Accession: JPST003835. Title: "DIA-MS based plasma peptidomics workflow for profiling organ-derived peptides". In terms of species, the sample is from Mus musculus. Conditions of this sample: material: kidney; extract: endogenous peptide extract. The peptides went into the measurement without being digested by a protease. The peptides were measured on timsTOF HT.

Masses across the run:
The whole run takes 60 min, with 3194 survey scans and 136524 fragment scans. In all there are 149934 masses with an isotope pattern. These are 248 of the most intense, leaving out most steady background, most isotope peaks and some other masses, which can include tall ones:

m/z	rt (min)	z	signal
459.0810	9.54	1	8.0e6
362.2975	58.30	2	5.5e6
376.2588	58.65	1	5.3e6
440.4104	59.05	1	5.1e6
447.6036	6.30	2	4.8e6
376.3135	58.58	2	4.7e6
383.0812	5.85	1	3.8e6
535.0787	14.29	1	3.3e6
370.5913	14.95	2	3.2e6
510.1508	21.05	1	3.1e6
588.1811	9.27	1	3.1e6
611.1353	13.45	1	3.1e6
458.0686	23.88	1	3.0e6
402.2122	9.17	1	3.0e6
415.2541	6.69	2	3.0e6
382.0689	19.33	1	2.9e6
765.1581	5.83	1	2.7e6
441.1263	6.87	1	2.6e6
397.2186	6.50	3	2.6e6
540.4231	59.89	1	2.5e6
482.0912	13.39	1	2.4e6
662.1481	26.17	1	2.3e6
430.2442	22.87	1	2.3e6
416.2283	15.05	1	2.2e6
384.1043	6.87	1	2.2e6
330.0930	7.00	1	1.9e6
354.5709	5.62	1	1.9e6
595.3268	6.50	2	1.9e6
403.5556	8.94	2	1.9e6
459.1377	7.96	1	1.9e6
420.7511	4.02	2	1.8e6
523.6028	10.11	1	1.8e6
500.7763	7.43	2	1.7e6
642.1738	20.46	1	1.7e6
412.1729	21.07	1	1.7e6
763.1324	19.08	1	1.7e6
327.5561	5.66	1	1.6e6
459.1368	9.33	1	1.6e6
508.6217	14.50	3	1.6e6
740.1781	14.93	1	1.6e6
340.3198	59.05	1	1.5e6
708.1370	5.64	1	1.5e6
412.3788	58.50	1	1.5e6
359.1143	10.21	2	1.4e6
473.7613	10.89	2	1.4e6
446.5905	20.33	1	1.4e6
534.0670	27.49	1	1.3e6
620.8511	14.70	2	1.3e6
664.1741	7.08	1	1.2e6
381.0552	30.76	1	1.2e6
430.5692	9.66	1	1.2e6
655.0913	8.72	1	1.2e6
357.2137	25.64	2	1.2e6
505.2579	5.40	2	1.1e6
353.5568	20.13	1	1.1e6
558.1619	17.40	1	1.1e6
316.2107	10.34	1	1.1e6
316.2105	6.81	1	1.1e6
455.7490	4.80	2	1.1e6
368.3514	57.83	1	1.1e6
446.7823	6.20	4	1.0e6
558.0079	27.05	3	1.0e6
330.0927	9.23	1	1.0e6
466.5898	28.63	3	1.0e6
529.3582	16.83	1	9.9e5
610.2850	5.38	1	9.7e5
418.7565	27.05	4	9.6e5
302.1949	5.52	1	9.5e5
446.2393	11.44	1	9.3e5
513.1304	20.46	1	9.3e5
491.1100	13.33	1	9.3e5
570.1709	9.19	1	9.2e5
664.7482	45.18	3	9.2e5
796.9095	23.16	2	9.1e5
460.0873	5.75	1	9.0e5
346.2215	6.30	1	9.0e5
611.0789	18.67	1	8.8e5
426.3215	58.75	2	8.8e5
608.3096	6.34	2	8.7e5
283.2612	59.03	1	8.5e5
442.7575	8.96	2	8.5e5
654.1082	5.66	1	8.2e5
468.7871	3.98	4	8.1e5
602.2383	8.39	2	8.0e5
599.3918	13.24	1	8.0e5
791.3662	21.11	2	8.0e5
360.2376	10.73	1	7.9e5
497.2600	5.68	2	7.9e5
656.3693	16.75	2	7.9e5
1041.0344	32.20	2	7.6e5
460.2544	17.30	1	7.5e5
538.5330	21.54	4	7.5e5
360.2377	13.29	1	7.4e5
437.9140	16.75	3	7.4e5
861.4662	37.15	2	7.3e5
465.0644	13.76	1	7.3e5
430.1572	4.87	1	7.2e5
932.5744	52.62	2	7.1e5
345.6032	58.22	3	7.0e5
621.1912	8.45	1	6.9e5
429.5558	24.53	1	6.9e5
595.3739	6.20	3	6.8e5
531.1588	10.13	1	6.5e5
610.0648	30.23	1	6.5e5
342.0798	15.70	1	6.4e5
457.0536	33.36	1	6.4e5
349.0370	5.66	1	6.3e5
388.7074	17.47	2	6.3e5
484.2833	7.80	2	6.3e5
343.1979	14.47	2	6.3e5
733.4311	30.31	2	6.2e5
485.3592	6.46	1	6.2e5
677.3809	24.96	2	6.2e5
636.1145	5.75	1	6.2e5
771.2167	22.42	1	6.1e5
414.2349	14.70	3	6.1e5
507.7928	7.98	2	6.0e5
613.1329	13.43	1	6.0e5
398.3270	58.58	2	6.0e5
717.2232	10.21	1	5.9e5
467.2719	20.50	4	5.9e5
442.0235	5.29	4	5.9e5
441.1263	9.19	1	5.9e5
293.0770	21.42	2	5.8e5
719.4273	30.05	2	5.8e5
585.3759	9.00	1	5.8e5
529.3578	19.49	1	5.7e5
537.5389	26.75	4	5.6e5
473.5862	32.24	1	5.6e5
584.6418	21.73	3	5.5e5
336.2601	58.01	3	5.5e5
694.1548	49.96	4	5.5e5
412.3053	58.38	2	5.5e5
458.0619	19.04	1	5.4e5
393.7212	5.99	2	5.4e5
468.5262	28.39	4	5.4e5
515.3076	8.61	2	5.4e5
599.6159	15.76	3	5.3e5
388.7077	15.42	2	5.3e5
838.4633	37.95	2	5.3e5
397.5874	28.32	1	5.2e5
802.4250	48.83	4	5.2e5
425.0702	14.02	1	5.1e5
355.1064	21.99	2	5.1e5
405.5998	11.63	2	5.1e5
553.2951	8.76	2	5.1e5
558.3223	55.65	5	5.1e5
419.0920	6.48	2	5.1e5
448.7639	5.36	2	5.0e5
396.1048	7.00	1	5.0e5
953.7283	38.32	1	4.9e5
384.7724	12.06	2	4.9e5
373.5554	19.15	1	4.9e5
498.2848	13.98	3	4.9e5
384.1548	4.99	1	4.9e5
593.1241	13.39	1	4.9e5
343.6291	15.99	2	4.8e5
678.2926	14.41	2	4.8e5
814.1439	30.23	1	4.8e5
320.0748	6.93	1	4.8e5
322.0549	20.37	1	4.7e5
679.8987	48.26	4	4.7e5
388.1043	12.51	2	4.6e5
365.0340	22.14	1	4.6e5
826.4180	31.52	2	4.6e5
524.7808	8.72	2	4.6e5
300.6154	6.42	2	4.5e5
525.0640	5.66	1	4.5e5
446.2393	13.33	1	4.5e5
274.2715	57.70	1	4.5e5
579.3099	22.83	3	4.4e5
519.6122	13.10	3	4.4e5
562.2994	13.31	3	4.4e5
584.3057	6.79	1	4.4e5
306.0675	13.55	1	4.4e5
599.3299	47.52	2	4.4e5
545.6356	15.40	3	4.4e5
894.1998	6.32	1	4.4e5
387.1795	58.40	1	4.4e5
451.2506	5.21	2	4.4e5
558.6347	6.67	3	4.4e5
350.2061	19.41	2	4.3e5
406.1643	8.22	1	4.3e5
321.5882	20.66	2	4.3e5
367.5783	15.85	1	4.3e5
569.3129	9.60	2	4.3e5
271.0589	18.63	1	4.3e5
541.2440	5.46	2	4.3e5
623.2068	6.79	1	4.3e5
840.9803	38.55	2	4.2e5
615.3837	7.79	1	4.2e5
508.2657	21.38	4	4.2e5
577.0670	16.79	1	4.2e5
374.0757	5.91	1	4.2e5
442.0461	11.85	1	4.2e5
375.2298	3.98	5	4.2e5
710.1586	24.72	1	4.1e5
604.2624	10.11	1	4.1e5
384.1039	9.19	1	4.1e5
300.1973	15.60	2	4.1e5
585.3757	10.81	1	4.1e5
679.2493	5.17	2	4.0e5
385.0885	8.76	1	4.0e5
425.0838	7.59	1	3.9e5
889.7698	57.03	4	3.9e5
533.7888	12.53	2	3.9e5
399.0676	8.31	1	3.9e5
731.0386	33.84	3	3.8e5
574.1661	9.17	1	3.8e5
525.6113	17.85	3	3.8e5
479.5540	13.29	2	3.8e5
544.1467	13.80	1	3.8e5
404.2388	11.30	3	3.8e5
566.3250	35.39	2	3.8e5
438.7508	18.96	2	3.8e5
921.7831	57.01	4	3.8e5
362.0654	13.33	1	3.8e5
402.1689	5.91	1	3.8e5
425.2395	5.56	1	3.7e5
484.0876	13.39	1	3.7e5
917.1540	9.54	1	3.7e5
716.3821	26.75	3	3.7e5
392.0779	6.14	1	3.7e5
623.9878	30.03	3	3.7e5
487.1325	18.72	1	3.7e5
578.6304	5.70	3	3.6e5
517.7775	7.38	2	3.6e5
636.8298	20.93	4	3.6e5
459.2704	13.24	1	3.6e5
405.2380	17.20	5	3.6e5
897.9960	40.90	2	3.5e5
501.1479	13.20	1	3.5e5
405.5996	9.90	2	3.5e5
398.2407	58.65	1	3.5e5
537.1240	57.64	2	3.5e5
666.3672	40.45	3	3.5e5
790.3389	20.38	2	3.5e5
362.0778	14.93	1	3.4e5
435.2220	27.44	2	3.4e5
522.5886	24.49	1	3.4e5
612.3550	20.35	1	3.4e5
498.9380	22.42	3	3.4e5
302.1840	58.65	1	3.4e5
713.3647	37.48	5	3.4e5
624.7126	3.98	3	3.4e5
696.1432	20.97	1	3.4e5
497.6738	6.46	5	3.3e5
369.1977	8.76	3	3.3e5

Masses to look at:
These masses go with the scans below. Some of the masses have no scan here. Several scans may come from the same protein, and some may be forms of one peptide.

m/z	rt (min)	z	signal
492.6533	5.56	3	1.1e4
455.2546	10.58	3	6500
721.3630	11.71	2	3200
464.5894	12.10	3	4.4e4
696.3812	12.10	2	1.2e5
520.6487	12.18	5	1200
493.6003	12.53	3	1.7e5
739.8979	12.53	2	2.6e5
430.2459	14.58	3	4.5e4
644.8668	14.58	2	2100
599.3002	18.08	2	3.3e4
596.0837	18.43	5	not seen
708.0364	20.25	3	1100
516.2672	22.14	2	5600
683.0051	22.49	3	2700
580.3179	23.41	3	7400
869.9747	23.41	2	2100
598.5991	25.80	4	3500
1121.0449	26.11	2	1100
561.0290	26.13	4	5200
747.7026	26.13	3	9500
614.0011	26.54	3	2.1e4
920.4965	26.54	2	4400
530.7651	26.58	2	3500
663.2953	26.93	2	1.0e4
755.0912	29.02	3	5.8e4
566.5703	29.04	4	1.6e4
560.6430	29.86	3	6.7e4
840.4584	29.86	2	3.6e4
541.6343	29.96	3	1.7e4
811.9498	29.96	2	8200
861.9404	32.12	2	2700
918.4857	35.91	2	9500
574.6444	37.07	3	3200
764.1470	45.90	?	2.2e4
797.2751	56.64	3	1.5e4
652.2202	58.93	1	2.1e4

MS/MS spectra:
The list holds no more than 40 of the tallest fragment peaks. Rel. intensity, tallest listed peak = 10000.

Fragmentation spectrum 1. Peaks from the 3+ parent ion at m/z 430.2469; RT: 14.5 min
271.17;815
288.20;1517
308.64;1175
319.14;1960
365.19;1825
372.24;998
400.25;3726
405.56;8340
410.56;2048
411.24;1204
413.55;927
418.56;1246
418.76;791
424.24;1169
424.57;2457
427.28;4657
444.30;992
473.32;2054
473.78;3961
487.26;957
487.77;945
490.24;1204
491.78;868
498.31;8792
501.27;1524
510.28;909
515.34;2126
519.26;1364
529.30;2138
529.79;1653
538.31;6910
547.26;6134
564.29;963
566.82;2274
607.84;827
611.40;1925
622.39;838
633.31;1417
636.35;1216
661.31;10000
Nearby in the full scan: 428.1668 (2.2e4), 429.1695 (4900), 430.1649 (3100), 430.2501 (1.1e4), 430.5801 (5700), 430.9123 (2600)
Peak labels: 288.20 (y2) | 444.30 (y3) | 515.34 (y4) | 400.25 (y7²⁺) | 473.78 (y8²⁺) | 538.31 (y9²⁺) | 411.24 (y10³⁺) | 490.24 (b4) | 547.26 (b5) | 661.31 (b6) | 501.27 (b9²⁺) | 427.28 (y3-NH3) | 498.31 (y4-NH3) | 611.40 (y5-NH3) | 529.30 (y9-H2O²⁺) | 529.79 (y9-NH3²⁺) | 607.84 (y10-NH3²⁺) | 633.31 (a6) | 424.24 (p-H2O³⁺) | 424.57 (p-NH3³⁺) | 319.14 (internal FGN)
Match: GREFGNLARIR (99%)

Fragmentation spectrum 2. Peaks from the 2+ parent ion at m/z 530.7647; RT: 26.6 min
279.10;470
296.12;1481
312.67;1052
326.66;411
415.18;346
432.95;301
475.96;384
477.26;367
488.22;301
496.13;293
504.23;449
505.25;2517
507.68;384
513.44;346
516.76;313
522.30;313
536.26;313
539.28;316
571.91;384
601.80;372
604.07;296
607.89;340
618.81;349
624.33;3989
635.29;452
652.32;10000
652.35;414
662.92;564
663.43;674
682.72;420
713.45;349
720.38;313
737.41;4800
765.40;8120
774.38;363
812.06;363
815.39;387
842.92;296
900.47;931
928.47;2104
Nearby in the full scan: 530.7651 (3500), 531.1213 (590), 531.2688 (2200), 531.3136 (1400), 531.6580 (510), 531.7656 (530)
Peak labels: 296.12 (y2) | 505.25 (b4) | 652.32 (b5) | 326.66 (b5²⁺) | 765.40 (b6) | 928.47 (b7) | 279.10 (y2-NH3) | 488.22 (b4-NH3) | 635.29 (b5-NH3) | 477.26 (a4) | 624.33 (a5) | 737.41 (a6) | 900.47 (a7)
Match: SRFNFIYN (90%)

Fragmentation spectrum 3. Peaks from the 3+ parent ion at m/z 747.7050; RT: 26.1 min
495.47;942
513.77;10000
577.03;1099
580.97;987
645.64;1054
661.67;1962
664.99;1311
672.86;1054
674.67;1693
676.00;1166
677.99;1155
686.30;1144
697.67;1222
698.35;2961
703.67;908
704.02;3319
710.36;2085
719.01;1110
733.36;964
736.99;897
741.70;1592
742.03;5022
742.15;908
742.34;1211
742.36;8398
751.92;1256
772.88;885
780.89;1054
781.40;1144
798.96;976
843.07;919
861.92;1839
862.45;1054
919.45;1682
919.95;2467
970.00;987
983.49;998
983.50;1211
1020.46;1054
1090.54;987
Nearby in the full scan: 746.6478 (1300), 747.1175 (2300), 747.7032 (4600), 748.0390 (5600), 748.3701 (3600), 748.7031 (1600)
Peak labels: 661.67 (y18³⁺) | 513.77 (b9²⁺) | 861.92 (b15²⁺) | 983.49 (y18-NH3²⁺) | 710.36 (b6-NH3) | 781.40 (b7-NH3) | 741.70 (p-H2O³⁺) | 742.03 (p-NH3³⁺) | 742.36 (p-NH3³⁺ M+1)
Match: EEGVRRALDFAVSEYNKGSN (60%); else something else (40%)

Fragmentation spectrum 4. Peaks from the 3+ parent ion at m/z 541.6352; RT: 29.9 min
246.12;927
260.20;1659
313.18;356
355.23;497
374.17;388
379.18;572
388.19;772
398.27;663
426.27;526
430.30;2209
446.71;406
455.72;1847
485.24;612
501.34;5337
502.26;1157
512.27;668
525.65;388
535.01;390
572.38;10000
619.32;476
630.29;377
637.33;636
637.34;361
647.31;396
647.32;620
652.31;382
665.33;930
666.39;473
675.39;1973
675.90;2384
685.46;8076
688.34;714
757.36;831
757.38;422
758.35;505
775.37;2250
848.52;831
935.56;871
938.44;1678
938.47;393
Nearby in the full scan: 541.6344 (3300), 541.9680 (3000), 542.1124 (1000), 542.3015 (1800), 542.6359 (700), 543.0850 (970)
Peak labels: 260.20 (y2) | 430.30 (y4) | 501.34 (y5) | 572.38 (y6) | 685.46 (y7) | 848.52 (y8) | 935.56 (y9) | 675.39 (y13²⁺) | 688.34 (b6) | 775.37 (b7) | 388.19 (b7²⁺) | 938.44 (b8) | 666.39 (y13-H2O²⁺) | 757.36 (b7-H2O) | 758.35 (b7-NH3) | 379.18 (b7-H2O²⁺) | 355.23 (internal AGLL) | 374.17 (internal TGQS) | 675.90 (y13²⁺ M+1)
Match: SWKTGQSYLAAGLLK (99%)

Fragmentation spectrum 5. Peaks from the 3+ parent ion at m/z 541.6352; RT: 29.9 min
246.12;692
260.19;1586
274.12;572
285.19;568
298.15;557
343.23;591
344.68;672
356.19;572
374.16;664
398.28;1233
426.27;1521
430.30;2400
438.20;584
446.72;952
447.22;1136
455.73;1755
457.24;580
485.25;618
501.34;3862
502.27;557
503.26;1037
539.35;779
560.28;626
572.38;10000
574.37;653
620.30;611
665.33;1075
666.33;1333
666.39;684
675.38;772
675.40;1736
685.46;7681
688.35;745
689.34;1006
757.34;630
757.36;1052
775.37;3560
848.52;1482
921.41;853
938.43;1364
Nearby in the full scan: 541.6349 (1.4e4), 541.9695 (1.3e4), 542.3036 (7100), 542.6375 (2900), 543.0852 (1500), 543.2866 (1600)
The same precursor as scan 4 and at about the same time. Recurring here: that scan's b8, y2, y4, y5, y6, y7, y8 and y13²⁺.
Peak labels: 260.19 (y2) | 430.30 (y4) | 501.34 (y5) | 572.38 (y6) | 685.46 (y7) | 343.23 (y7²⁺) | 848.52 (y8) | 675.40 (y13²⁺) | 274.12 (b2) | 503.26 (b4) | 560.28 (b5) | 688.35 (b6) | 344.68 (b6²⁺) | 775.37 (b7) | 938.43 (b8) | 666.39 (y13-H2O²⁺) | 485.25 (b4-H2O) | 757.36 (b7-H2O) | 921.41 (b8-NH3) | 246.12 (a2) | 374.16 (internal TGQS)
Match: SWKTGQSYLAAGLLK (99%)

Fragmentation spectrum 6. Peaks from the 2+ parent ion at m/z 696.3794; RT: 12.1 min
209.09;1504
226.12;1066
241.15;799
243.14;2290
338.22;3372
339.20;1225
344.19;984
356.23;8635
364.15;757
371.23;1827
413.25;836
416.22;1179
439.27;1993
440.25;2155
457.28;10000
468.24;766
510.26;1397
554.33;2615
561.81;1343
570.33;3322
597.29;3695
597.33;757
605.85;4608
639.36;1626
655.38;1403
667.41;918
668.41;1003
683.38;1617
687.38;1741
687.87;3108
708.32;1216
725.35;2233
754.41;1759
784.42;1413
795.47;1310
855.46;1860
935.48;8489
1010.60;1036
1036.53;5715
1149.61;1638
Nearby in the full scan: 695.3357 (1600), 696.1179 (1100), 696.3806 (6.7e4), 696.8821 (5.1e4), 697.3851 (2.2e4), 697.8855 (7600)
Peak labels: 510.26 (y4) | 597.29 (y5) | 725.35 (y6) | 935.48 (y8) | 468.24 (y8²⁺) | 1036.53 (y9) | 1149.61 (y10) | 639.36 (y11²⁺) | 243.14 (b2) | 356.23 (b3) | 457.28 (b4) | 554.33 (b5) | 667.41 (b6) | 795.47 (b7) | 1010.60 (b9) | 570.33 (b10²⁺) | 605.85 (b11²⁺) | 364.15 (y3-H2O) | 708.32 (y6-NH3) | 226.12 (b2-NH3) | 338.22 (b3-H2O) | 339.20 (b3-NH3) | 439.27 (b4-H2O) | 440.25 (b4-NH3) | 561.81 (b10-NH3²⁺) | 597.33 (b11-NH3²⁺) | 687.38 (p-H2O²⁺) | 687.87 (p-NH3²⁺) | 344.19 (internal QSK) | 416.22 (internal SKEA)
Match: NKITPIQSKEAY (99%)

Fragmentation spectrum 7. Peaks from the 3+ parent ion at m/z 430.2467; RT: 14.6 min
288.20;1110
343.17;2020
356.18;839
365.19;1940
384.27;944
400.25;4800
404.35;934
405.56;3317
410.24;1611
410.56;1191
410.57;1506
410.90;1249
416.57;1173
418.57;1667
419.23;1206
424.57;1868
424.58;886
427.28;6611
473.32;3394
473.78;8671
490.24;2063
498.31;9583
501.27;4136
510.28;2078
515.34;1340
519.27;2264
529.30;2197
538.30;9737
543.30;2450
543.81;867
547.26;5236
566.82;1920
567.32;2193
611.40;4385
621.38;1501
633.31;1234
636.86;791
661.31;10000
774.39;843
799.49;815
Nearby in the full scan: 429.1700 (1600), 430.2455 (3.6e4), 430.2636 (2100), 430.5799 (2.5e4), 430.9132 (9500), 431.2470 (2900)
The same precursor as scan 1 and at about the same time. Shared peaks include scan 1's b5, b6, b9²⁺, y2, y4, y7²⁺, y8²⁺ and y9²⁺.
Peak labels: 288.20 (y2) | 515.34 (y4) | 799.49 (y7) | 400.25 (y7²⁺) | 473.78 (y8²⁺) | 538.30 (y9²⁺) | 343.17 (b3) | 490.24 (b4) | 547.26 (b5) | 661.31 (b6) | 774.39 (b7) | 501.27 (b9²⁺) | 427.28 (y3-NH3) | 498.31 (y4-NH3) | 611.40 (y5-NH3) | 529.30 (y9-H2O²⁺) | 519.27 (a5) | 633.31 (a6) | 424.57 (p-NH3³⁺)
Match: GREFGNLARIR (99%)

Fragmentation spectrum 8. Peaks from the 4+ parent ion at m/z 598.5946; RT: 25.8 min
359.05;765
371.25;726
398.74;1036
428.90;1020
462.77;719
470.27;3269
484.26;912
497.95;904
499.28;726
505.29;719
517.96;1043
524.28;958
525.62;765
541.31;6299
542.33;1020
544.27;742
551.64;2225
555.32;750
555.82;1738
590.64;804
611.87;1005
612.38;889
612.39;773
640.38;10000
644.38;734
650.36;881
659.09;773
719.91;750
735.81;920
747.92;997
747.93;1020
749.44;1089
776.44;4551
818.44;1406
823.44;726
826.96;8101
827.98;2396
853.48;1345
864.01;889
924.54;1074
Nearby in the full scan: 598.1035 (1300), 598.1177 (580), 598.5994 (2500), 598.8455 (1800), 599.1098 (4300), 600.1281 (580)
Peak labels: 853.48 (y7) | 924.54 (y8) | 462.77 (y8²⁺) | 555.32 (y10²⁺) | 611.87 (y11²⁺) | 747.92 (y15²⁺) | 776.44 (y16²⁺) | 517.96 (y16³⁺) | 826.96 (y17²⁺) | 551.64 (y17³⁺) | 470.27 (b4) | 541.31 (b5) | 640.38 (b6) | 650.36 (y5-NH3) | 818.44 (y17-NH3²⁺) | 524.28 (b5-NH3) | 612.38 (a6)
Match: KNQVAVVTGGGTGIGKAVSRELLH (90%)

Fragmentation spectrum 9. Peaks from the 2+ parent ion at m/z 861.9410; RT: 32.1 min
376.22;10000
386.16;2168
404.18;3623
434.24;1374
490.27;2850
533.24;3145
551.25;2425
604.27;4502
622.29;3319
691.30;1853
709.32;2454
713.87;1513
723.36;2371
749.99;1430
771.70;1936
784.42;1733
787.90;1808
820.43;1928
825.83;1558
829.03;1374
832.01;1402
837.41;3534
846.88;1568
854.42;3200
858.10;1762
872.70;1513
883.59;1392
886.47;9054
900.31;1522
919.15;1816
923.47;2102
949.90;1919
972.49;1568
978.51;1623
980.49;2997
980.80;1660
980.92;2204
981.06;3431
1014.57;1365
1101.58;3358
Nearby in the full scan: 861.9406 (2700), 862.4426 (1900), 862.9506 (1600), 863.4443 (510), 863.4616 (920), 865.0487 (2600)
Peak labels: 376.22 (y3) | 490.27 (y4) | 886.47 (y8) | 1014.57 (y9) | 1101.58 (y10) | 404.18 (b5) | 551.25 (b6) | 622.29 (b7) | 709.32 (b8) | 837.41 (b9) | 386.16 (b5-H2O) | 533.24 (b6-H2O) | 604.27 (b7-H2O) | 691.30 (b8-H2O) | 434.24 (internal FASK)
Match: TGSSAFASKPPTTNPFL (90%)

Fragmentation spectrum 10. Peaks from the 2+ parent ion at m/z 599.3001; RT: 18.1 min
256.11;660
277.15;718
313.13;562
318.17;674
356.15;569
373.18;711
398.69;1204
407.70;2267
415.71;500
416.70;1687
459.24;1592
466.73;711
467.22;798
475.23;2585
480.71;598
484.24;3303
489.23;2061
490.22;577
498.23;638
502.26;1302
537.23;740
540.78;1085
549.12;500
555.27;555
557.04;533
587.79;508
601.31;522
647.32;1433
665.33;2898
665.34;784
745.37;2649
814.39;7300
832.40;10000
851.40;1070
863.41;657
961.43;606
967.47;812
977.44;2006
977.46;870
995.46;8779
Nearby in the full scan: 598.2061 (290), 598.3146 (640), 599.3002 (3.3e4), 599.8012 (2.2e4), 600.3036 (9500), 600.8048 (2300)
Peak labels: 459.24 (b4) | 745.37 (b7) | 373.18 (b7²⁺) | 832.40 (b8) | 416.70 (b8²⁺) | 995.46 (b9) | 498.23 (b9²⁺) | 313.13 (b3-H2O) | 814.39 (b8-H2O) | 407.70 (b8-H2O²⁺) | 977.44 (b9-H2O) | 489.23 (b9-H2O²⁺) | 967.47 (a9) | 277.15 (internal YL)
Match: GSWKTGQSYLA (90%)

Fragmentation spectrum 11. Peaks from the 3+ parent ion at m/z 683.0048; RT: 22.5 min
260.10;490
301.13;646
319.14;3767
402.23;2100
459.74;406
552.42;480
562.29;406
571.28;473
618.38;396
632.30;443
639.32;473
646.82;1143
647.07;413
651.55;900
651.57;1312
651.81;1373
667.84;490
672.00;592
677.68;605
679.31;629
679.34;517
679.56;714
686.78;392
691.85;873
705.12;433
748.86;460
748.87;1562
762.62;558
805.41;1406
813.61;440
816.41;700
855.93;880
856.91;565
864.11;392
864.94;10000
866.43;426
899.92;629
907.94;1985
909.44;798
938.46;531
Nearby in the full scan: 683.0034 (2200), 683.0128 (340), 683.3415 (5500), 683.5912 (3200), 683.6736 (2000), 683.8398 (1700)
Peak labels: 816.41 (y16²⁺) | 864.94 (y17²⁺) | 938.46 (y18²⁺) | 319.14 (b3) | 907.94 (b18²⁺) | 855.93 (y17-H2O²⁺) | 301.13 (b3-H2O)
Match: NGFPTAAHTGAAREGVYNLT (60%); else something else (40%)

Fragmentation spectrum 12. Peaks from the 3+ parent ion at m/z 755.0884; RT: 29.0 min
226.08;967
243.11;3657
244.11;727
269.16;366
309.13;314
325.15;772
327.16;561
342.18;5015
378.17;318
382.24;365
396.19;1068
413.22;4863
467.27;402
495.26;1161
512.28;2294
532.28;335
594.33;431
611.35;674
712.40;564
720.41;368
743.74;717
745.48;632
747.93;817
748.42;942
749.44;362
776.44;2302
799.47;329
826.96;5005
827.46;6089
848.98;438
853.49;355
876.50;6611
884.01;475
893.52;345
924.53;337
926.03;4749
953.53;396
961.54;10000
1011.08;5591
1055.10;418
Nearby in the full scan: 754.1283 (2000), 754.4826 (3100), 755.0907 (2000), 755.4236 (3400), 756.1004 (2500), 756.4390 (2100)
Relative to scan 8, the neutral mass is about 128.11 Da lighter. Shared peaks include scan 8's y7, y8, y15²⁺, y16²⁺ and y17²⁺. Shifted by that mass: scan 8's b6 to 512.28 (b5 here).
Peak labels: 269.16 (y2) | 382.24 (y3) | 853.49 (y7) | 924.53 (y8) | 747.93 (y15²⁺) | 776.44 (y16²⁺) | 826.96 (y17²⁺) | 876.50 (y18²⁺) | 926.03 (y19²⁺) | 961.54 (y20²⁺) | 1011.08 (y21²⁺) | 243.11 (b2) | 342.18 (b3) | 413.22 (b4) | 512.28 (b5) | 611.35 (b6) | 712.40 (b7) | 226.08 (b2-NH3) | 325.15 (b3-NH3) | 396.19 (b4-NH3) | 495.26 (b5-NH3) | 594.33 (b6-NH3) | 748.42 (y15²⁺ M+1) | 827.46 (y17²⁺ M+1)
Match: NQVAVVTGGGTGIGKAVSRELLH (99%)

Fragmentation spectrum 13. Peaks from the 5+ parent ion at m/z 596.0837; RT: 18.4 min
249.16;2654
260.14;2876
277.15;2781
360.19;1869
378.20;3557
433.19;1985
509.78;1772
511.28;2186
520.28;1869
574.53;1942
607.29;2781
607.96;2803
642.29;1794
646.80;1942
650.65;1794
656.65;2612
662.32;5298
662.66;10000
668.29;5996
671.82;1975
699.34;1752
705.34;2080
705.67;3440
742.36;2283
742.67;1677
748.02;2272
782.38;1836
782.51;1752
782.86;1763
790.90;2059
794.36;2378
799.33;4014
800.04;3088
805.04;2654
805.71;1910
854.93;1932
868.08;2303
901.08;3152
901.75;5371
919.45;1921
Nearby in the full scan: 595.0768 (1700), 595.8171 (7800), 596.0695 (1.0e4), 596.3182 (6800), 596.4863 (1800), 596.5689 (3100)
Peak labels: 668.29 (y5) | 799.33 (y6) | 790.90 (y13²⁺) | 854.93 (y14²⁺) | 919.45 (y15²⁺) | 662.32 (y16³⁺) | 705.34 (y17³⁺) | 748.02 (y18³⁺) | 805.04 (y20³⁺) | 277.15 (b2) | 378.20 (b3) | 782.38 (y13-NH3²⁺) | 360.19 (b3-H2O) | 249.16 (a2) | 662.66 (y16³⁺ M+1) | 705.67 (y17³⁺ M+1)
Match: IYTWGNQEFEQSKRKNPAMYENDK (90%)

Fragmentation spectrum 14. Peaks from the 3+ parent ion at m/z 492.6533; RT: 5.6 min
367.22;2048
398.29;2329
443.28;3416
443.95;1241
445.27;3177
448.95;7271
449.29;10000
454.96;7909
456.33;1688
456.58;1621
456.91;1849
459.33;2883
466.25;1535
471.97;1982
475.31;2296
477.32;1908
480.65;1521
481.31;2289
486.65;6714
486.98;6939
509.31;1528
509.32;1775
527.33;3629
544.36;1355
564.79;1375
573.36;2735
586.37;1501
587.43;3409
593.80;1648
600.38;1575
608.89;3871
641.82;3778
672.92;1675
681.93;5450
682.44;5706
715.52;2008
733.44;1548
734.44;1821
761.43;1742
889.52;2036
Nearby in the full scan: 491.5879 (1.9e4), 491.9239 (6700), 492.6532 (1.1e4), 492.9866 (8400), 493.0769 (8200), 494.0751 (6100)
Peak labels: 459.33 (y4) | 587.43 (y5) | 715.52 (y6) | 475.31 (y8²⁺) | 398.29 (b3) | 527.33 (b4) | 761.43 (b6) | 889.52 (b7) | 445.27 (b7²⁺) | 509.32 (b8²⁺) | 573.36 (b9²⁺) | 608.89 (b10²⁺) | 672.92 (b11²⁺) | 486.65 (p-H2O³⁺) | 486.98 (p-NH3³⁺) | 456.33 (internal KKKA)
Match: RIKESFKKKAKL (99%)

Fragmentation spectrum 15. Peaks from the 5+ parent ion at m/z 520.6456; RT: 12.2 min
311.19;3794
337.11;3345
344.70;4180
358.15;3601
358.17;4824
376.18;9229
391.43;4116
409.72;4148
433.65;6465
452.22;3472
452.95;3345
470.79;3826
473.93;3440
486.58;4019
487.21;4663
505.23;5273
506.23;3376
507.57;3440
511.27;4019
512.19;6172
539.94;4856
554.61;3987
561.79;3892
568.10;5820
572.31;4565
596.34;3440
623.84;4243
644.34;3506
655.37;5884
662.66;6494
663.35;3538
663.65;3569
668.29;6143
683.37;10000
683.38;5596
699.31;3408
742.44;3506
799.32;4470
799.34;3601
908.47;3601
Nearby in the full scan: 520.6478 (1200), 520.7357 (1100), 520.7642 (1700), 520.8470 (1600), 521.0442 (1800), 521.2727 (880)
Peak labels: 376.18 (y3) | 505.23 (y4) | 668.29 (y5) | 799.32 (y6) | 358.15 (b3) | 358.17 (y3-H2O) | 487.21 (y4-H2O)
Match: WGNQEFEQSKRKNPAMYENDK (90%)

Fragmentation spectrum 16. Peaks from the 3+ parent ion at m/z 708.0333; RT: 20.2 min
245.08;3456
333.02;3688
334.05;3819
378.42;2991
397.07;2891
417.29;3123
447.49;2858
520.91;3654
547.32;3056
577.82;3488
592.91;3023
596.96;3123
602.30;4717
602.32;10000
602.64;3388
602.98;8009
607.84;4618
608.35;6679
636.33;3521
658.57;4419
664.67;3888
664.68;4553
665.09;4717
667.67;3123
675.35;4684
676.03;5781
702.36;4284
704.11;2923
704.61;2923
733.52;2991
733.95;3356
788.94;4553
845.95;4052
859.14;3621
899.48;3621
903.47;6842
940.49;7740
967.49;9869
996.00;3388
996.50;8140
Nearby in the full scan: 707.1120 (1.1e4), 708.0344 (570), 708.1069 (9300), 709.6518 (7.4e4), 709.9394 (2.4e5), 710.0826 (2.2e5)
Peak labels: 940.49 (y17²⁺) | 607.84 (b11²⁺) | 967.49 (b17²⁺) | 996.00 (b18²⁺) | 702.36 (p-NH3³⁺)
Match: KNPQSILKPHAPTYNDEGL (60%); else something else (40%)

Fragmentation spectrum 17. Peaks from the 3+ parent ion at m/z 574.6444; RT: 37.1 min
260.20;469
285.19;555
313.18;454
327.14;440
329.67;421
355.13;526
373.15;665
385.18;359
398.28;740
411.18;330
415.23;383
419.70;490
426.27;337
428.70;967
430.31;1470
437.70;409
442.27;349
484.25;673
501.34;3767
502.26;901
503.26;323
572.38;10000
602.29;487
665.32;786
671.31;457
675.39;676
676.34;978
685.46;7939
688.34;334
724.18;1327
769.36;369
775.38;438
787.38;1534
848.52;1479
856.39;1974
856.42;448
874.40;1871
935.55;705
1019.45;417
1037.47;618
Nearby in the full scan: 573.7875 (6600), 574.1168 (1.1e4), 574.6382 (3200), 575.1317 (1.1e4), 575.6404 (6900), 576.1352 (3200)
Against scan 4, this peptide measures about 99.03 Da heavier. Shared peaks include that scan's y2, y4, y5, y6, y7, y8, y9 and y13²⁺. Shifted by that mass, divided by the ion's charge: scan 4's b6 to 787.38 (b7 here), b7 to 874.40 (b8 here), b7²⁺ to 437.70 (b8²⁺ here), b8 to 1037.47 (b9 here).
Peak labels: 260.20 (y2) | 430.31 (y4) | 501.34 (y5) | 572.38 (y6) | 685.46 (y7) | 848.52 (y8) | 935.55 (y9) | 675.39 (y13²⁺) | 373.15 (b3) | 602.29 (b5) | 787.38 (b7) | 874.40 (b8) | 437.70 (b8²⁺) | 1037.47 (b9) | 355.13 (b3-H2O) | 769.36 (b7-H2O) | 385.18 (b7-H2O²⁺) | 856.39 (b8-H2O) | 428.70 (b8-H2O²⁺) | 1019.45 (b9-H2O) | 415.23 (internal KTGQ) | 503.26 (internal SWKT)
Match: (+42.01)-GSWKTGQSYLAAGLLK (99%)

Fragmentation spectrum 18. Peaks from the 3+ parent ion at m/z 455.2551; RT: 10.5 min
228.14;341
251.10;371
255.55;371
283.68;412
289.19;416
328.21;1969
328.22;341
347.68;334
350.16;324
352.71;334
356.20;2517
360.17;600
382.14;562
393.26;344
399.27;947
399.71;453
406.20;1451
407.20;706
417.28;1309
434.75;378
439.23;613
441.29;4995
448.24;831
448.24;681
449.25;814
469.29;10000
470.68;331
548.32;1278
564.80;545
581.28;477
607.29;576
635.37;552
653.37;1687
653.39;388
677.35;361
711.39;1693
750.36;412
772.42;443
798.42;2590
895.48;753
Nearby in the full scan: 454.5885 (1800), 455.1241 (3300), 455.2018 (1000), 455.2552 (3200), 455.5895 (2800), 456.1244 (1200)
Peak labels: 289.19 (y3) | 417.28 (y4) | 548.32 (y5) | 711.39 (y6) | 798.42 (y7) | 399.71 (y7²⁺) | 895.48 (y8) | 448.24 (y8²⁺) | 228.14 (b2) | 356.20 (b4) | 469.29 (b5) | 653.37 (b7) | 399.27 (y4-H2O) | 347.68 (y6-NH3²⁺) | 439.23 (y8-H2O²⁺) | 635.37 (b7-H2O) | 564.80 (b11-H2O²⁺) | 328.21 (a4) | 441.29 (a5) | 449.25 (p-H2O³⁺) | 382.14 (internal SYM) | 607.29 (internal PSYMK)
Match: ARGAIPSYMKAAK (99%)

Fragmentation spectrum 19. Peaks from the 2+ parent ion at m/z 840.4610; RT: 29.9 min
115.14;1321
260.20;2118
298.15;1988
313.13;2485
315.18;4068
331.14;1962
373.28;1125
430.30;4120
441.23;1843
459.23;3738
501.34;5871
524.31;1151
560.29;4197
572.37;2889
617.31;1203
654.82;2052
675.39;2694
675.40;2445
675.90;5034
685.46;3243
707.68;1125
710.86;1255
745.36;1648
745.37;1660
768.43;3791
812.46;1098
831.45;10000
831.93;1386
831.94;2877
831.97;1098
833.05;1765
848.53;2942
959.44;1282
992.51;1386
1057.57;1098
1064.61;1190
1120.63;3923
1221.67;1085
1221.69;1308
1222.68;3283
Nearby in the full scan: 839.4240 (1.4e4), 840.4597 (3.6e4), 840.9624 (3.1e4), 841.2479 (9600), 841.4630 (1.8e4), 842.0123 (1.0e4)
Relative to scan 17, the neutral mass is about 42.00 Da lighter. Shared peaks include scan 17's y2, y4, y5, y6, y7, y8 and y13²⁺. Shifted by that mass: that scan's b3 to 331.14, b5 to 560.29, b7 to 745.36.
Peak labels: 260.20 (y2) | 373.28 (y3) | 430.30 (y4) | 501.34 (y5) | 572.37 (y6) | 685.46 (y7) | 848.53 (y8) | 1120.63 (y11) | 1221.69 (y12) | 675.39 (y13²⁺) | 768.43 (y14²⁺) | 331.14 (b3) | 459.23 (b4) | 560.29 (b5) | 617.31 (b6) | 745.36 (b7) | 710.86 (b14²⁺) | 313.13 (b3-H2O) | 441.23 (b4-H2O) | 831.45 (p-H2O²⁺) | 831.94 (p-NH3²⁺) | 315.18 (internal WK)
Match: GSWKTGQSYLAAGLLK (99%)

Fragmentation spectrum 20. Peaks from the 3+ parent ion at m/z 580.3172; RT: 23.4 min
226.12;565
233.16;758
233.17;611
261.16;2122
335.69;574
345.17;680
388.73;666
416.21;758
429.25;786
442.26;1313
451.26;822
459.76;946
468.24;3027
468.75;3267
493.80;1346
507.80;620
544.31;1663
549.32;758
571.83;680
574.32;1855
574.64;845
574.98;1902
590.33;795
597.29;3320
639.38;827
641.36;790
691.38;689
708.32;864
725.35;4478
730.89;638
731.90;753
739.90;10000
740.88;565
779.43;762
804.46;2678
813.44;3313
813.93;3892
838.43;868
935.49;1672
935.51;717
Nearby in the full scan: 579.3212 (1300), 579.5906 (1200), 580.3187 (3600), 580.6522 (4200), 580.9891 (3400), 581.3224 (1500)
Relative to scan 6, the neutral mass is about 347.19 Da heavier. Recurring here: that scan's y5, y6, y8 and y8²⁺. Moved by the same mass, divided by the ion's charge: that scan's b2 to 590.33 (b5 here), b4 to 804.46 (b7 here), b11²⁺ to 779.43 (b14²⁺ here).
Peak labels: 597.29 (y5) | 725.35 (y6) | 838.43 (y7) | 935.49 (y8) | 468.24 (y8²⁺) | 739.90 (y13²⁺) | 813.44 (y14²⁺) | 261.16 (b2) | 590.33 (b5) | 804.46 (b7) | 451.26 (b8²⁺) | 507.80 (b9²⁺) | 571.83 (b10²⁺) | 779.43 (b14²⁺) | 708.32 (y6-NH3) | 730.89 (y13-H2O²⁺) | 442.26 (b8-H2O²⁺) | 233.16 (a2) | 574.32 (p-H2O³⁺) | 574.64 (p-NH3³⁺) | 416.21 (internal SKEA) | 468.75 (y8²⁺ M+1) | 813.93 (y14²⁺ M+1)
Match: LFSNKITPIQSKEAY (99%)

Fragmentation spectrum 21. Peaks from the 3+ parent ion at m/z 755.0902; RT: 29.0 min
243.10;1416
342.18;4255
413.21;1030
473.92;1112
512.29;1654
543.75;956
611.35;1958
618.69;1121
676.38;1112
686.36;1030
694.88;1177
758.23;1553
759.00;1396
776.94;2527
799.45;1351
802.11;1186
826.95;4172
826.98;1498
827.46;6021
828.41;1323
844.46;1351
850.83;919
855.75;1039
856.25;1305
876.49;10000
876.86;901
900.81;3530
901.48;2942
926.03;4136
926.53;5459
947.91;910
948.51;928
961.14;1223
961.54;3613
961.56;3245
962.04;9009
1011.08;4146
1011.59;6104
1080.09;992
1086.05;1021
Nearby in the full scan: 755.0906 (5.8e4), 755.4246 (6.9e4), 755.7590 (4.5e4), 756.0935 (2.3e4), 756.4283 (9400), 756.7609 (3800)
Same precursor as scan 12 and at about the same time. The peaks in common include that scan's b4, b5, b6, y17²⁺, y18²⁺, y19²⁺, y20²⁺ and y21²⁺.
Peak labels: 826.95 (y17²⁺) | 876.49 (y18²⁺) | 926.03 (y19²⁺) | 961.54 (y20²⁺) | 1011.08 (y21²⁺) | 243.10 (b2) | 342.18 (b3) | 413.21 (b4) | 512.29 (b5) | 611.35 (b6) | 827.46 (y17²⁺ M+1) | 926.53 (y19²⁺ M+1) | 1011.59 (y21²⁺ M+1)
Match: NQVAVVTGGGTGIGKAVSRELLH (60%); else something else (40%)

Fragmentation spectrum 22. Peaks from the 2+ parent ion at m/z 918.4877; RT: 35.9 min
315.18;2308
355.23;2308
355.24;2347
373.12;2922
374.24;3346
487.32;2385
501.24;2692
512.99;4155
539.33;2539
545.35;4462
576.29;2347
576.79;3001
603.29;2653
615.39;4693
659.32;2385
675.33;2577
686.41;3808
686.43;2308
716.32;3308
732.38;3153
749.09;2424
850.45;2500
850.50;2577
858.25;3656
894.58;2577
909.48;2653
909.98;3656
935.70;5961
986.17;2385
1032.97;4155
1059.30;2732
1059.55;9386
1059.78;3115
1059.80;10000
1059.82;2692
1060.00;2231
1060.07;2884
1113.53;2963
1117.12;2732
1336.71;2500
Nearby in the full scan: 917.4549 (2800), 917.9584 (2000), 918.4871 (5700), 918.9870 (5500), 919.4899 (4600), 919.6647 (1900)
Peak labels: 374.24 (y3) | 487.32 (y4) | 615.39 (y6) | 686.41 (y7) | 501.24 (b4) | 659.32 (b6) | 675.33 (b13²⁺) | 909.48 (p-H2O²⁺) | 909.98 (p-NH3²⁺)
Match: (+42.01)-GSWKTGQSYLAAGLLKN (90%)

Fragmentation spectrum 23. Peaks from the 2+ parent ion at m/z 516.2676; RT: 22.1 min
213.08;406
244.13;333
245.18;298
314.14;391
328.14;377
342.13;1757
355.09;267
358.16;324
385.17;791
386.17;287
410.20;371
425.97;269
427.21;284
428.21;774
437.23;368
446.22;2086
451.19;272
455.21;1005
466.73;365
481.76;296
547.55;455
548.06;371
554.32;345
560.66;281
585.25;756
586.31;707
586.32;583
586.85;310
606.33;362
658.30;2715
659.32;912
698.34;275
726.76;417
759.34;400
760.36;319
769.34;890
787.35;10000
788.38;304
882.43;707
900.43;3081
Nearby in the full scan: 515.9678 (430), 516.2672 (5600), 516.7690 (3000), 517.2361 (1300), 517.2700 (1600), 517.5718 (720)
Peak labels: 245.18 (y2) | 586.31 (y5) | 244.13 (b2) | 446.22 (b4) | 658.30 (b6) | 787.35 (b7) | 900.43 (b8) | 428.21 (b4-H2O) | 769.34 (b7-H2O) | 385.17 (b7-H2O²⁺) | 882.43 (b8-H2O) | 314.14 (internal TPD) | 342.13 (internal PDE) | 358.16 (internal DEL) | 455.21 (internal PDEL)
Match: KDTTPDELL (98%)

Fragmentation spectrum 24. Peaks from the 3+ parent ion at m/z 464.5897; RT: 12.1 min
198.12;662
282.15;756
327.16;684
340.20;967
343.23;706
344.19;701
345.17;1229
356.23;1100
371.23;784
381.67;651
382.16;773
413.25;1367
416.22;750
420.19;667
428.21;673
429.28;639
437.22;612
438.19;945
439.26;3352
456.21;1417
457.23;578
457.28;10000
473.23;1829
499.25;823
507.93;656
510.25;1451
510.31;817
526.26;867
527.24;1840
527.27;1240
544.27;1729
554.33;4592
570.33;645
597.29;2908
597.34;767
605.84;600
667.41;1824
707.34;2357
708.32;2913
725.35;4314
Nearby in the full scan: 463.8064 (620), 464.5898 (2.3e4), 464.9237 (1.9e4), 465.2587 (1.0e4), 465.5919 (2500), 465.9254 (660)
The same neutral mass as scan 6, in a different charge state and at about the same time. The peaks in common include scan 6's b4, b5, b6, b10²⁺, b11²⁺, y4, y5 and y6.
Peak labels: 382.16 (y3) | 510.25 (y4) | 597.29 (y5) | 725.35 (y6) | 356.23 (b3) | 457.28 (b4) | 554.33 (b5) | 667.41 (b6) | 570.33 (b10²⁺) | 605.84 (b11²⁺) | 707.34 (y6-H2O) | 708.32 (y6-NH3) | 439.26 (b4-H2O) | 597.34 (b11-NH3²⁺) | 344.19 (internal QSK) | 473.23 (internal QSKE)
Match: NKITPIQSKEAY (99%)

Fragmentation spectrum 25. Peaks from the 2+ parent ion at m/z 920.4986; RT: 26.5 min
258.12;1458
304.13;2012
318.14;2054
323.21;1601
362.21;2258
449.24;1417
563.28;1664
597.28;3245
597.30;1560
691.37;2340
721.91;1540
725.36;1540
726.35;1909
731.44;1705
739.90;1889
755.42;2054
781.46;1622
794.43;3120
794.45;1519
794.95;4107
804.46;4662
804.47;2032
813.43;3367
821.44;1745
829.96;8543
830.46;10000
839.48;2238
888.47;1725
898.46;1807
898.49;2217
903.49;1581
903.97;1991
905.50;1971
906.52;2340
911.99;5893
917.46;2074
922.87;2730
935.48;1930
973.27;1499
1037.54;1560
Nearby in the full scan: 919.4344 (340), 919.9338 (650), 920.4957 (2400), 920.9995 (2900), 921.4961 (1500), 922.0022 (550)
Relative to scan 20, the neutral mass is about 101.05 Da heavier. Shared peaks include that scan's y5, y8, y13²⁺ and y14²⁺. Shifted by that mass, divided by the ion's charge: scan 20's b2 to 362.21 (b3 here), b5 to 691.37 (b6 here), b7 to 905.50 (b8 here), b14²⁺ to 829.96 (b15²⁺ here).
Peak labels: 597.28 (y5) | 935.48 (y8) | 739.90 (y13²⁺) | 813.43 (y14²⁺) | 362.21 (b3) | 449.24 (b4) | 563.28 (b5) | 691.37 (b6) | 804.46 (b7) | 905.50 (b8) | 794.45 (b14²⁺) | 829.96 (b15²⁺) | 917.46 (y8-H2O) | 888.47 (b8-NH3) | 821.44 (b15-NH3²⁺) | 911.99 (p-NH3²⁺) | 830.46 (b15²⁺ M+1)
Match: TLFSNKITPIQSKEAY (99%)

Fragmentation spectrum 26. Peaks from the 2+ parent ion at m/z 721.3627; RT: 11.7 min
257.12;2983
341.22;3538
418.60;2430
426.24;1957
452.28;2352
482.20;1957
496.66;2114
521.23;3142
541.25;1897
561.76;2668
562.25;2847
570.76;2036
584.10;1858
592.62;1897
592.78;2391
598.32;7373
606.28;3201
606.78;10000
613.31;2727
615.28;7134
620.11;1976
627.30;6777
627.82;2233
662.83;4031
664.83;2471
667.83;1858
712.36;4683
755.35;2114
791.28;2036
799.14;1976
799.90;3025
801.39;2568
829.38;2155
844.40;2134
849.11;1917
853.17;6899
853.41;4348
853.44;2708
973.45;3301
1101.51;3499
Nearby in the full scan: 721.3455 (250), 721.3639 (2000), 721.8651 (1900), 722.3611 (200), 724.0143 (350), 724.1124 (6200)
Peak labels: 844.40 (y8) | 973.45 (y9) | 1101.51 (y10) | 615.28 (y11²⁺) | 664.83 (y12²⁺) | 341.22 (b3) | 598.32 (b5) | 627.30 (b11²⁺) | 606.28 (y11-H2O²⁺) | 606.78 (y11-NH3²⁺) | 667.83 (b12-H2O²⁺) | 712.36 (p-H2O²⁺) | 257.12 (internal QQ)
Match: LVQQEDDKPEAVA (99%)

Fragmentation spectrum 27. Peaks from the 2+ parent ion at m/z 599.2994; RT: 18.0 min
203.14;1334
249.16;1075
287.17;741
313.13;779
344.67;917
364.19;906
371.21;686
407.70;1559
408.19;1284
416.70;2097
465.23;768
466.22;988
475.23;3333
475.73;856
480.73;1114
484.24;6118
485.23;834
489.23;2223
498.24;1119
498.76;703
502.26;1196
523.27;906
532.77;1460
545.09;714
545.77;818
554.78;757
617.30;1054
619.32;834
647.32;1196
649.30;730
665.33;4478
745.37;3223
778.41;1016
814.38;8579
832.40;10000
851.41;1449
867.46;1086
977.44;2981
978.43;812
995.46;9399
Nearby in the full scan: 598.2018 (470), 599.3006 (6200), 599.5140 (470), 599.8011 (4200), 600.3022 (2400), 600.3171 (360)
The same precursor as scan 10 and at about the same time. The peaks in common include that scan's b7, b8, b8²⁺, b9 and b9²⁺.
Peak labels: 203.14 (y2) | 867.46 (y8) | 617.30 (b6) | 745.37 (b7) | 832.40 (b8) | 416.70 (b8²⁺) | 995.46 (b9) | 498.24 (b9²⁺) | 554.78 (b10²⁺) | 313.13 (b3-H2O) | 814.38 (b8-H2O) | 407.70 (b8-H2O²⁺) | 408.19 (b8-NH3²⁺) | 977.44 (b9-H2O) | 978.43 (b9-NH3) | 489.23 (b9-H2O²⁺) | 545.77 (b10-H2O²⁺) | 364.19 (internal SYL)
Match: GSWKTGQSYLA (99%)

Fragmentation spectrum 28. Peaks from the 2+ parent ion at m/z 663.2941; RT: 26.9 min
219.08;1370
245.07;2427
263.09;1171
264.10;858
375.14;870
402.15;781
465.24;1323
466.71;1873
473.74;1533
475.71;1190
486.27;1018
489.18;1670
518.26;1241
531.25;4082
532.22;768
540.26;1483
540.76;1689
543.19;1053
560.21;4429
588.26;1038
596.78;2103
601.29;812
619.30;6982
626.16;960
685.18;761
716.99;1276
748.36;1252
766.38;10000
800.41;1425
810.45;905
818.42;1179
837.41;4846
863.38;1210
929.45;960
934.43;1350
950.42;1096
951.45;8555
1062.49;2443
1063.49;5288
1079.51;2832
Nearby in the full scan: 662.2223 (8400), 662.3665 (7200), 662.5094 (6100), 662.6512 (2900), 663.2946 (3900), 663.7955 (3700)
Peak labels: 263.09 (y2) | 619.30 (y5) | 766.38 (y6) | 837.41 (y7) | 951.45 (y8) | 1079.51 (y9) | 540.26 (y9²⁺) | 375.14 (b3) | 489.18 (b4) | 560.21 (b5) | 863.38 (b7) | 950.42 (b8) | 475.71 (b8²⁺) | 1063.49 (b9) | 596.78 (b10²⁺) | 245.07 (y2-H2O) | 601.29 (y5-H2O) | 748.36 (y6-H2O) | 934.43 (y8-NH3) | 1062.49 (y9-NH3) | 531.25 (y9-H2O²⁺) | 543.19 (b5-NH3) | 466.71 (b8-H2O²⁺) | 588.26 (b10-NH3²⁺) | 219.08 (a2) | 532.22 (a5) | 486.27 (internal RSLE) | 540.76 (y9²⁺ M+1)
Match: DMQNAFRSLED (99%)

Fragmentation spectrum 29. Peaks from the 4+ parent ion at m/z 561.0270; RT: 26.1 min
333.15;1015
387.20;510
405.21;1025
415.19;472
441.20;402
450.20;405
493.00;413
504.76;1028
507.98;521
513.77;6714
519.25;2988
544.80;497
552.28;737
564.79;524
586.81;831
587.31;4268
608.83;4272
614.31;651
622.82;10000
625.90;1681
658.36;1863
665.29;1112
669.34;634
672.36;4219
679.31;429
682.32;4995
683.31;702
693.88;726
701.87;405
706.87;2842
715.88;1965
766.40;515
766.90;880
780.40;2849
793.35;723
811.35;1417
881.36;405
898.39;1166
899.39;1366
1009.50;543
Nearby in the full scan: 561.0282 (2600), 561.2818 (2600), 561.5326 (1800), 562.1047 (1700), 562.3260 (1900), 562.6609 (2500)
Peak labels: 405.21 (y4) | 519.25 (y5) | 682.32 (y6) | 811.35 (y7) | 898.39 (y8) | 513.77 (b9²⁺) | 587.31 (b10²⁺) | 622.82 (b11²⁺) | 672.36 (b12²⁺) | 715.88 (b13²⁺) | 780.40 (b14²⁺) | 387.20 (y4-H2O) | 665.29 (y6-NH3) | 333.15 (y6-NH3²⁺) | 793.35 (y7-H2O) | 881.36 (y8-NH3) | 1009.50 (b9-NH3) | 504.76 (b9-H2O²⁺) | 614.31 (b11-NH3²⁺) | 706.87 (b13-H2O²⁺)
Match: EEGVRRALDFAVSEYNKGSN (90%)

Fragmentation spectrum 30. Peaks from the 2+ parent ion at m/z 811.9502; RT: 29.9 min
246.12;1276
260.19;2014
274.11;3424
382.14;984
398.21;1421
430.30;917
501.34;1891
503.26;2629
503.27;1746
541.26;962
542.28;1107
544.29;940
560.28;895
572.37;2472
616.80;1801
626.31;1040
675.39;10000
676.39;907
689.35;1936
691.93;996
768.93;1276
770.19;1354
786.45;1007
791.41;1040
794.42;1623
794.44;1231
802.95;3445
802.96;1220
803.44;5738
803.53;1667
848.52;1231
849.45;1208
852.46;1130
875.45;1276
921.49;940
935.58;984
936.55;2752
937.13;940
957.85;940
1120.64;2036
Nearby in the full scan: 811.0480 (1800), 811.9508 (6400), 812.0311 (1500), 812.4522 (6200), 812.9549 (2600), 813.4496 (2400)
Same neutral mass as scan 4, in a different charge state and at about the same time. Recurring here: scan 4's y2, y4, y5, y6, y8 and y13²⁺.
Peak labels: 260.19 (y2) | 430.30 (y4) | 501.34 (y5) | 572.37 (y6) | 848.52 (y8) | 1120.64 (y11) | 675.39 (y13²⁺) | 274.11 (b2) | 503.27 (b4) | 560.28 (b5) | 616.80 (b12-H2O²⁺) | 246.12 (a2) | 802.95 (p-H2O²⁺) | 803.44 (p-NH3²⁺)
Match: SWKTGQSYLAAGLLK (99%)

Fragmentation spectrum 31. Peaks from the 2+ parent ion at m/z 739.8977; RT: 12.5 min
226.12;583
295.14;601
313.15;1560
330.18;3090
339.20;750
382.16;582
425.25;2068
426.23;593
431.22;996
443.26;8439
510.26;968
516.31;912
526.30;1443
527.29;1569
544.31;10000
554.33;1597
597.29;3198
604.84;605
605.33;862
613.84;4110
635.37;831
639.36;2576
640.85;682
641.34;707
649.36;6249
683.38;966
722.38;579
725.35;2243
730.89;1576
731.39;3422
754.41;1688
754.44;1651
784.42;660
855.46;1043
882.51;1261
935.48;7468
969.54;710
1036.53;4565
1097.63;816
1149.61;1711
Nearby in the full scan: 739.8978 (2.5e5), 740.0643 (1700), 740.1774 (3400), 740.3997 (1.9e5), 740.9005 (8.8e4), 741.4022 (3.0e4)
Compared with scan 24, this peptide measures about 87.03 Da heavier. Recurring here: scan 24's y3, y4, y5 and y6. Moved by the same mass, divided by the ion's charge: scan 24's b3 to 443.26 (b4 here), b4 to 544.31 (b5 here), b6 to 754.44 (b7 here), b10²⁺ to 613.84 (b11²⁺ here), b11²⁺ to 649.36 (b12²⁺ here).
Peak labels: 382.16 (y3) | 510.26 (y4) | 597.29 (y5) | 725.35 (y6) | 935.48 (y8) | 1036.53 (y9) | 1149.61 (y10) | 639.36 (y11²⁺) | 330.18 (b3) | 443.26 (b4) | 544.31 (b5) | 754.44 (b7) | 882.51 (b8) | 969.54 (b9) | 1097.63 (b10) | 613.84 (b11²⁺) | 649.36 (b12²⁺) | 313.15 (b3-NH3) | 425.25 (b4-H2O) | 426.23 (b4-NH3) | 526.30 (b5-H2O) | 604.84 (b11-H2O²⁺) | 605.33 (b11-NH3²⁺) | 640.85 (b12-NH3²⁺) | 516.31 (a5) | 730.89 (p-H2O²⁺) | 731.39 (p-NH3²⁺) | 339.20 (internal PIQ) | 554.33 (internal PIQSK) | 683.38 (internal PIQSKE)
Match: SNKITPIQSKEAY (99%)

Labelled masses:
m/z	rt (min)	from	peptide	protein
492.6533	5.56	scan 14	RIKESFKKKAKL	Pecr
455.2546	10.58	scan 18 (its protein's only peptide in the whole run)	ARGAIPSYMKAAK	Stk38 (rests on one peptide)
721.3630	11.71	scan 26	LVQQEDDKPEAVA	Ak4
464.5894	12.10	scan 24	NKITPIQSKEAY	Ak4
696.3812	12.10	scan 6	NKITPIQSKEAY	Ak4
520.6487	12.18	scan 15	WGNQEFEQSKRKNPAMYENDK	Uqcrq
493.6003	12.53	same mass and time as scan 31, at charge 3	SNKITPIQSKEAY	Ak4
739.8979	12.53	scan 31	SNKITPIQSKEAY	Ak4
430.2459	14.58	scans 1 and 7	GREFGNLARIR	Uqcrq
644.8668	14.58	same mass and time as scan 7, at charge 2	GREFGNLARIR	Uqcrq
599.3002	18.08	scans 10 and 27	GSWKTGQSYLA	Pecr
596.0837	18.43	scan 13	IYTWGNQEFEQSKRKNPAMYENDK	Uqcrq
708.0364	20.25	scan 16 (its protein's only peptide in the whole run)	KNPQSILKPHAPTYNDEGL (uncertain)	Uqcc1, if the peptide is right (rests on one peptide)
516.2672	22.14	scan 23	KDTTPDELL	Acaa1b
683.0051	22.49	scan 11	NGFPTAAHTGAAREGVYNLT (uncertain)	Pecr, if the peptide is right
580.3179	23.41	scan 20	LFSNKITPIQSKEAY	Ak4
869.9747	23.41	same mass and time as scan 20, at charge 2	LFSNKITPIQSKEAY	Ak4
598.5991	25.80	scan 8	KNQVAVVTGGGTGIGKAVSRELLH	Pecr
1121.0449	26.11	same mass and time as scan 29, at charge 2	EEGVRRALDFAVSEYNKGSN	Cst3
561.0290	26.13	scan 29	EEGVRRALDFAVSEYNKGSN	Cst3
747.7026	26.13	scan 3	EEGVRRALDFAVSEYNKGSN (uncertain)	Cst3, if the peptide is right
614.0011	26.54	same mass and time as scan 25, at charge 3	TLFSNKITPIQSKEAY	Ak4
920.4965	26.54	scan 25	TLFSNKITPIQSKEAY	Ak4
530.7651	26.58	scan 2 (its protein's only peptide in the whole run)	SRFNFIYN	Nudt21 (rests on one peptide)
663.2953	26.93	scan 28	DMQNAFRSLED	Atp6v1a
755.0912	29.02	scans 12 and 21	NQVAVVTGGGTGIGKAVSRELLH	Pecr
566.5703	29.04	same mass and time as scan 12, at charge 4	NQVAVVTGGGTGIGKAVSRELLH	Pecr
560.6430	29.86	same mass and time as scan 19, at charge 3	GSWKTGQSYLAAGLLK	Pecr
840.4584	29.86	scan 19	GSWKTGQSYLAAGLLK	Pecr
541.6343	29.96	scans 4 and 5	SWKTGQSYLAAGLLK	Pecr
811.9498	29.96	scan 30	SWKTGQSYLAAGLLK	Pecr
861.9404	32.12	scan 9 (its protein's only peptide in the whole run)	TGSSAFASKPPTTNPFL	Agfg2 (rests on one peptide)
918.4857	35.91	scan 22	(+42.01)-GSWKTGQSYLAAGLLKN	Pecr
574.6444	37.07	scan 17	(+42.01)-GSWKTGQSYLAAGLLK	Pecr
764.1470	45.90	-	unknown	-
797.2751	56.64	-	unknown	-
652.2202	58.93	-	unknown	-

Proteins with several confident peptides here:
- Scans 1, 7, 13 and 15: 3 peptides of Cytochrome b-c1 complex subunit 8 (Uqcrq, Q9CQ69). These scans cover residues 2-12 and 59-82 of its 82 residues.
- Scans 4, 5, 8, 10, 12, 14, 17, 19, 22, 27 and 30: 7 peptides of Peroxisomal trans-2-enoyl-CoA reductase (Pecr, Q99MZ7). These scans cover residues 2-40 and 292-303 of its 303 residues. Scans 11 and 21 may belong here too.
- Scans 6, 20, 24, 25, 26 and 31: 5 peptides of Adenylate kinase 4, mitochondrial (Ak4, Q9WUR9). These scans cover residues 156-168 and 208-223 of its 223 residues.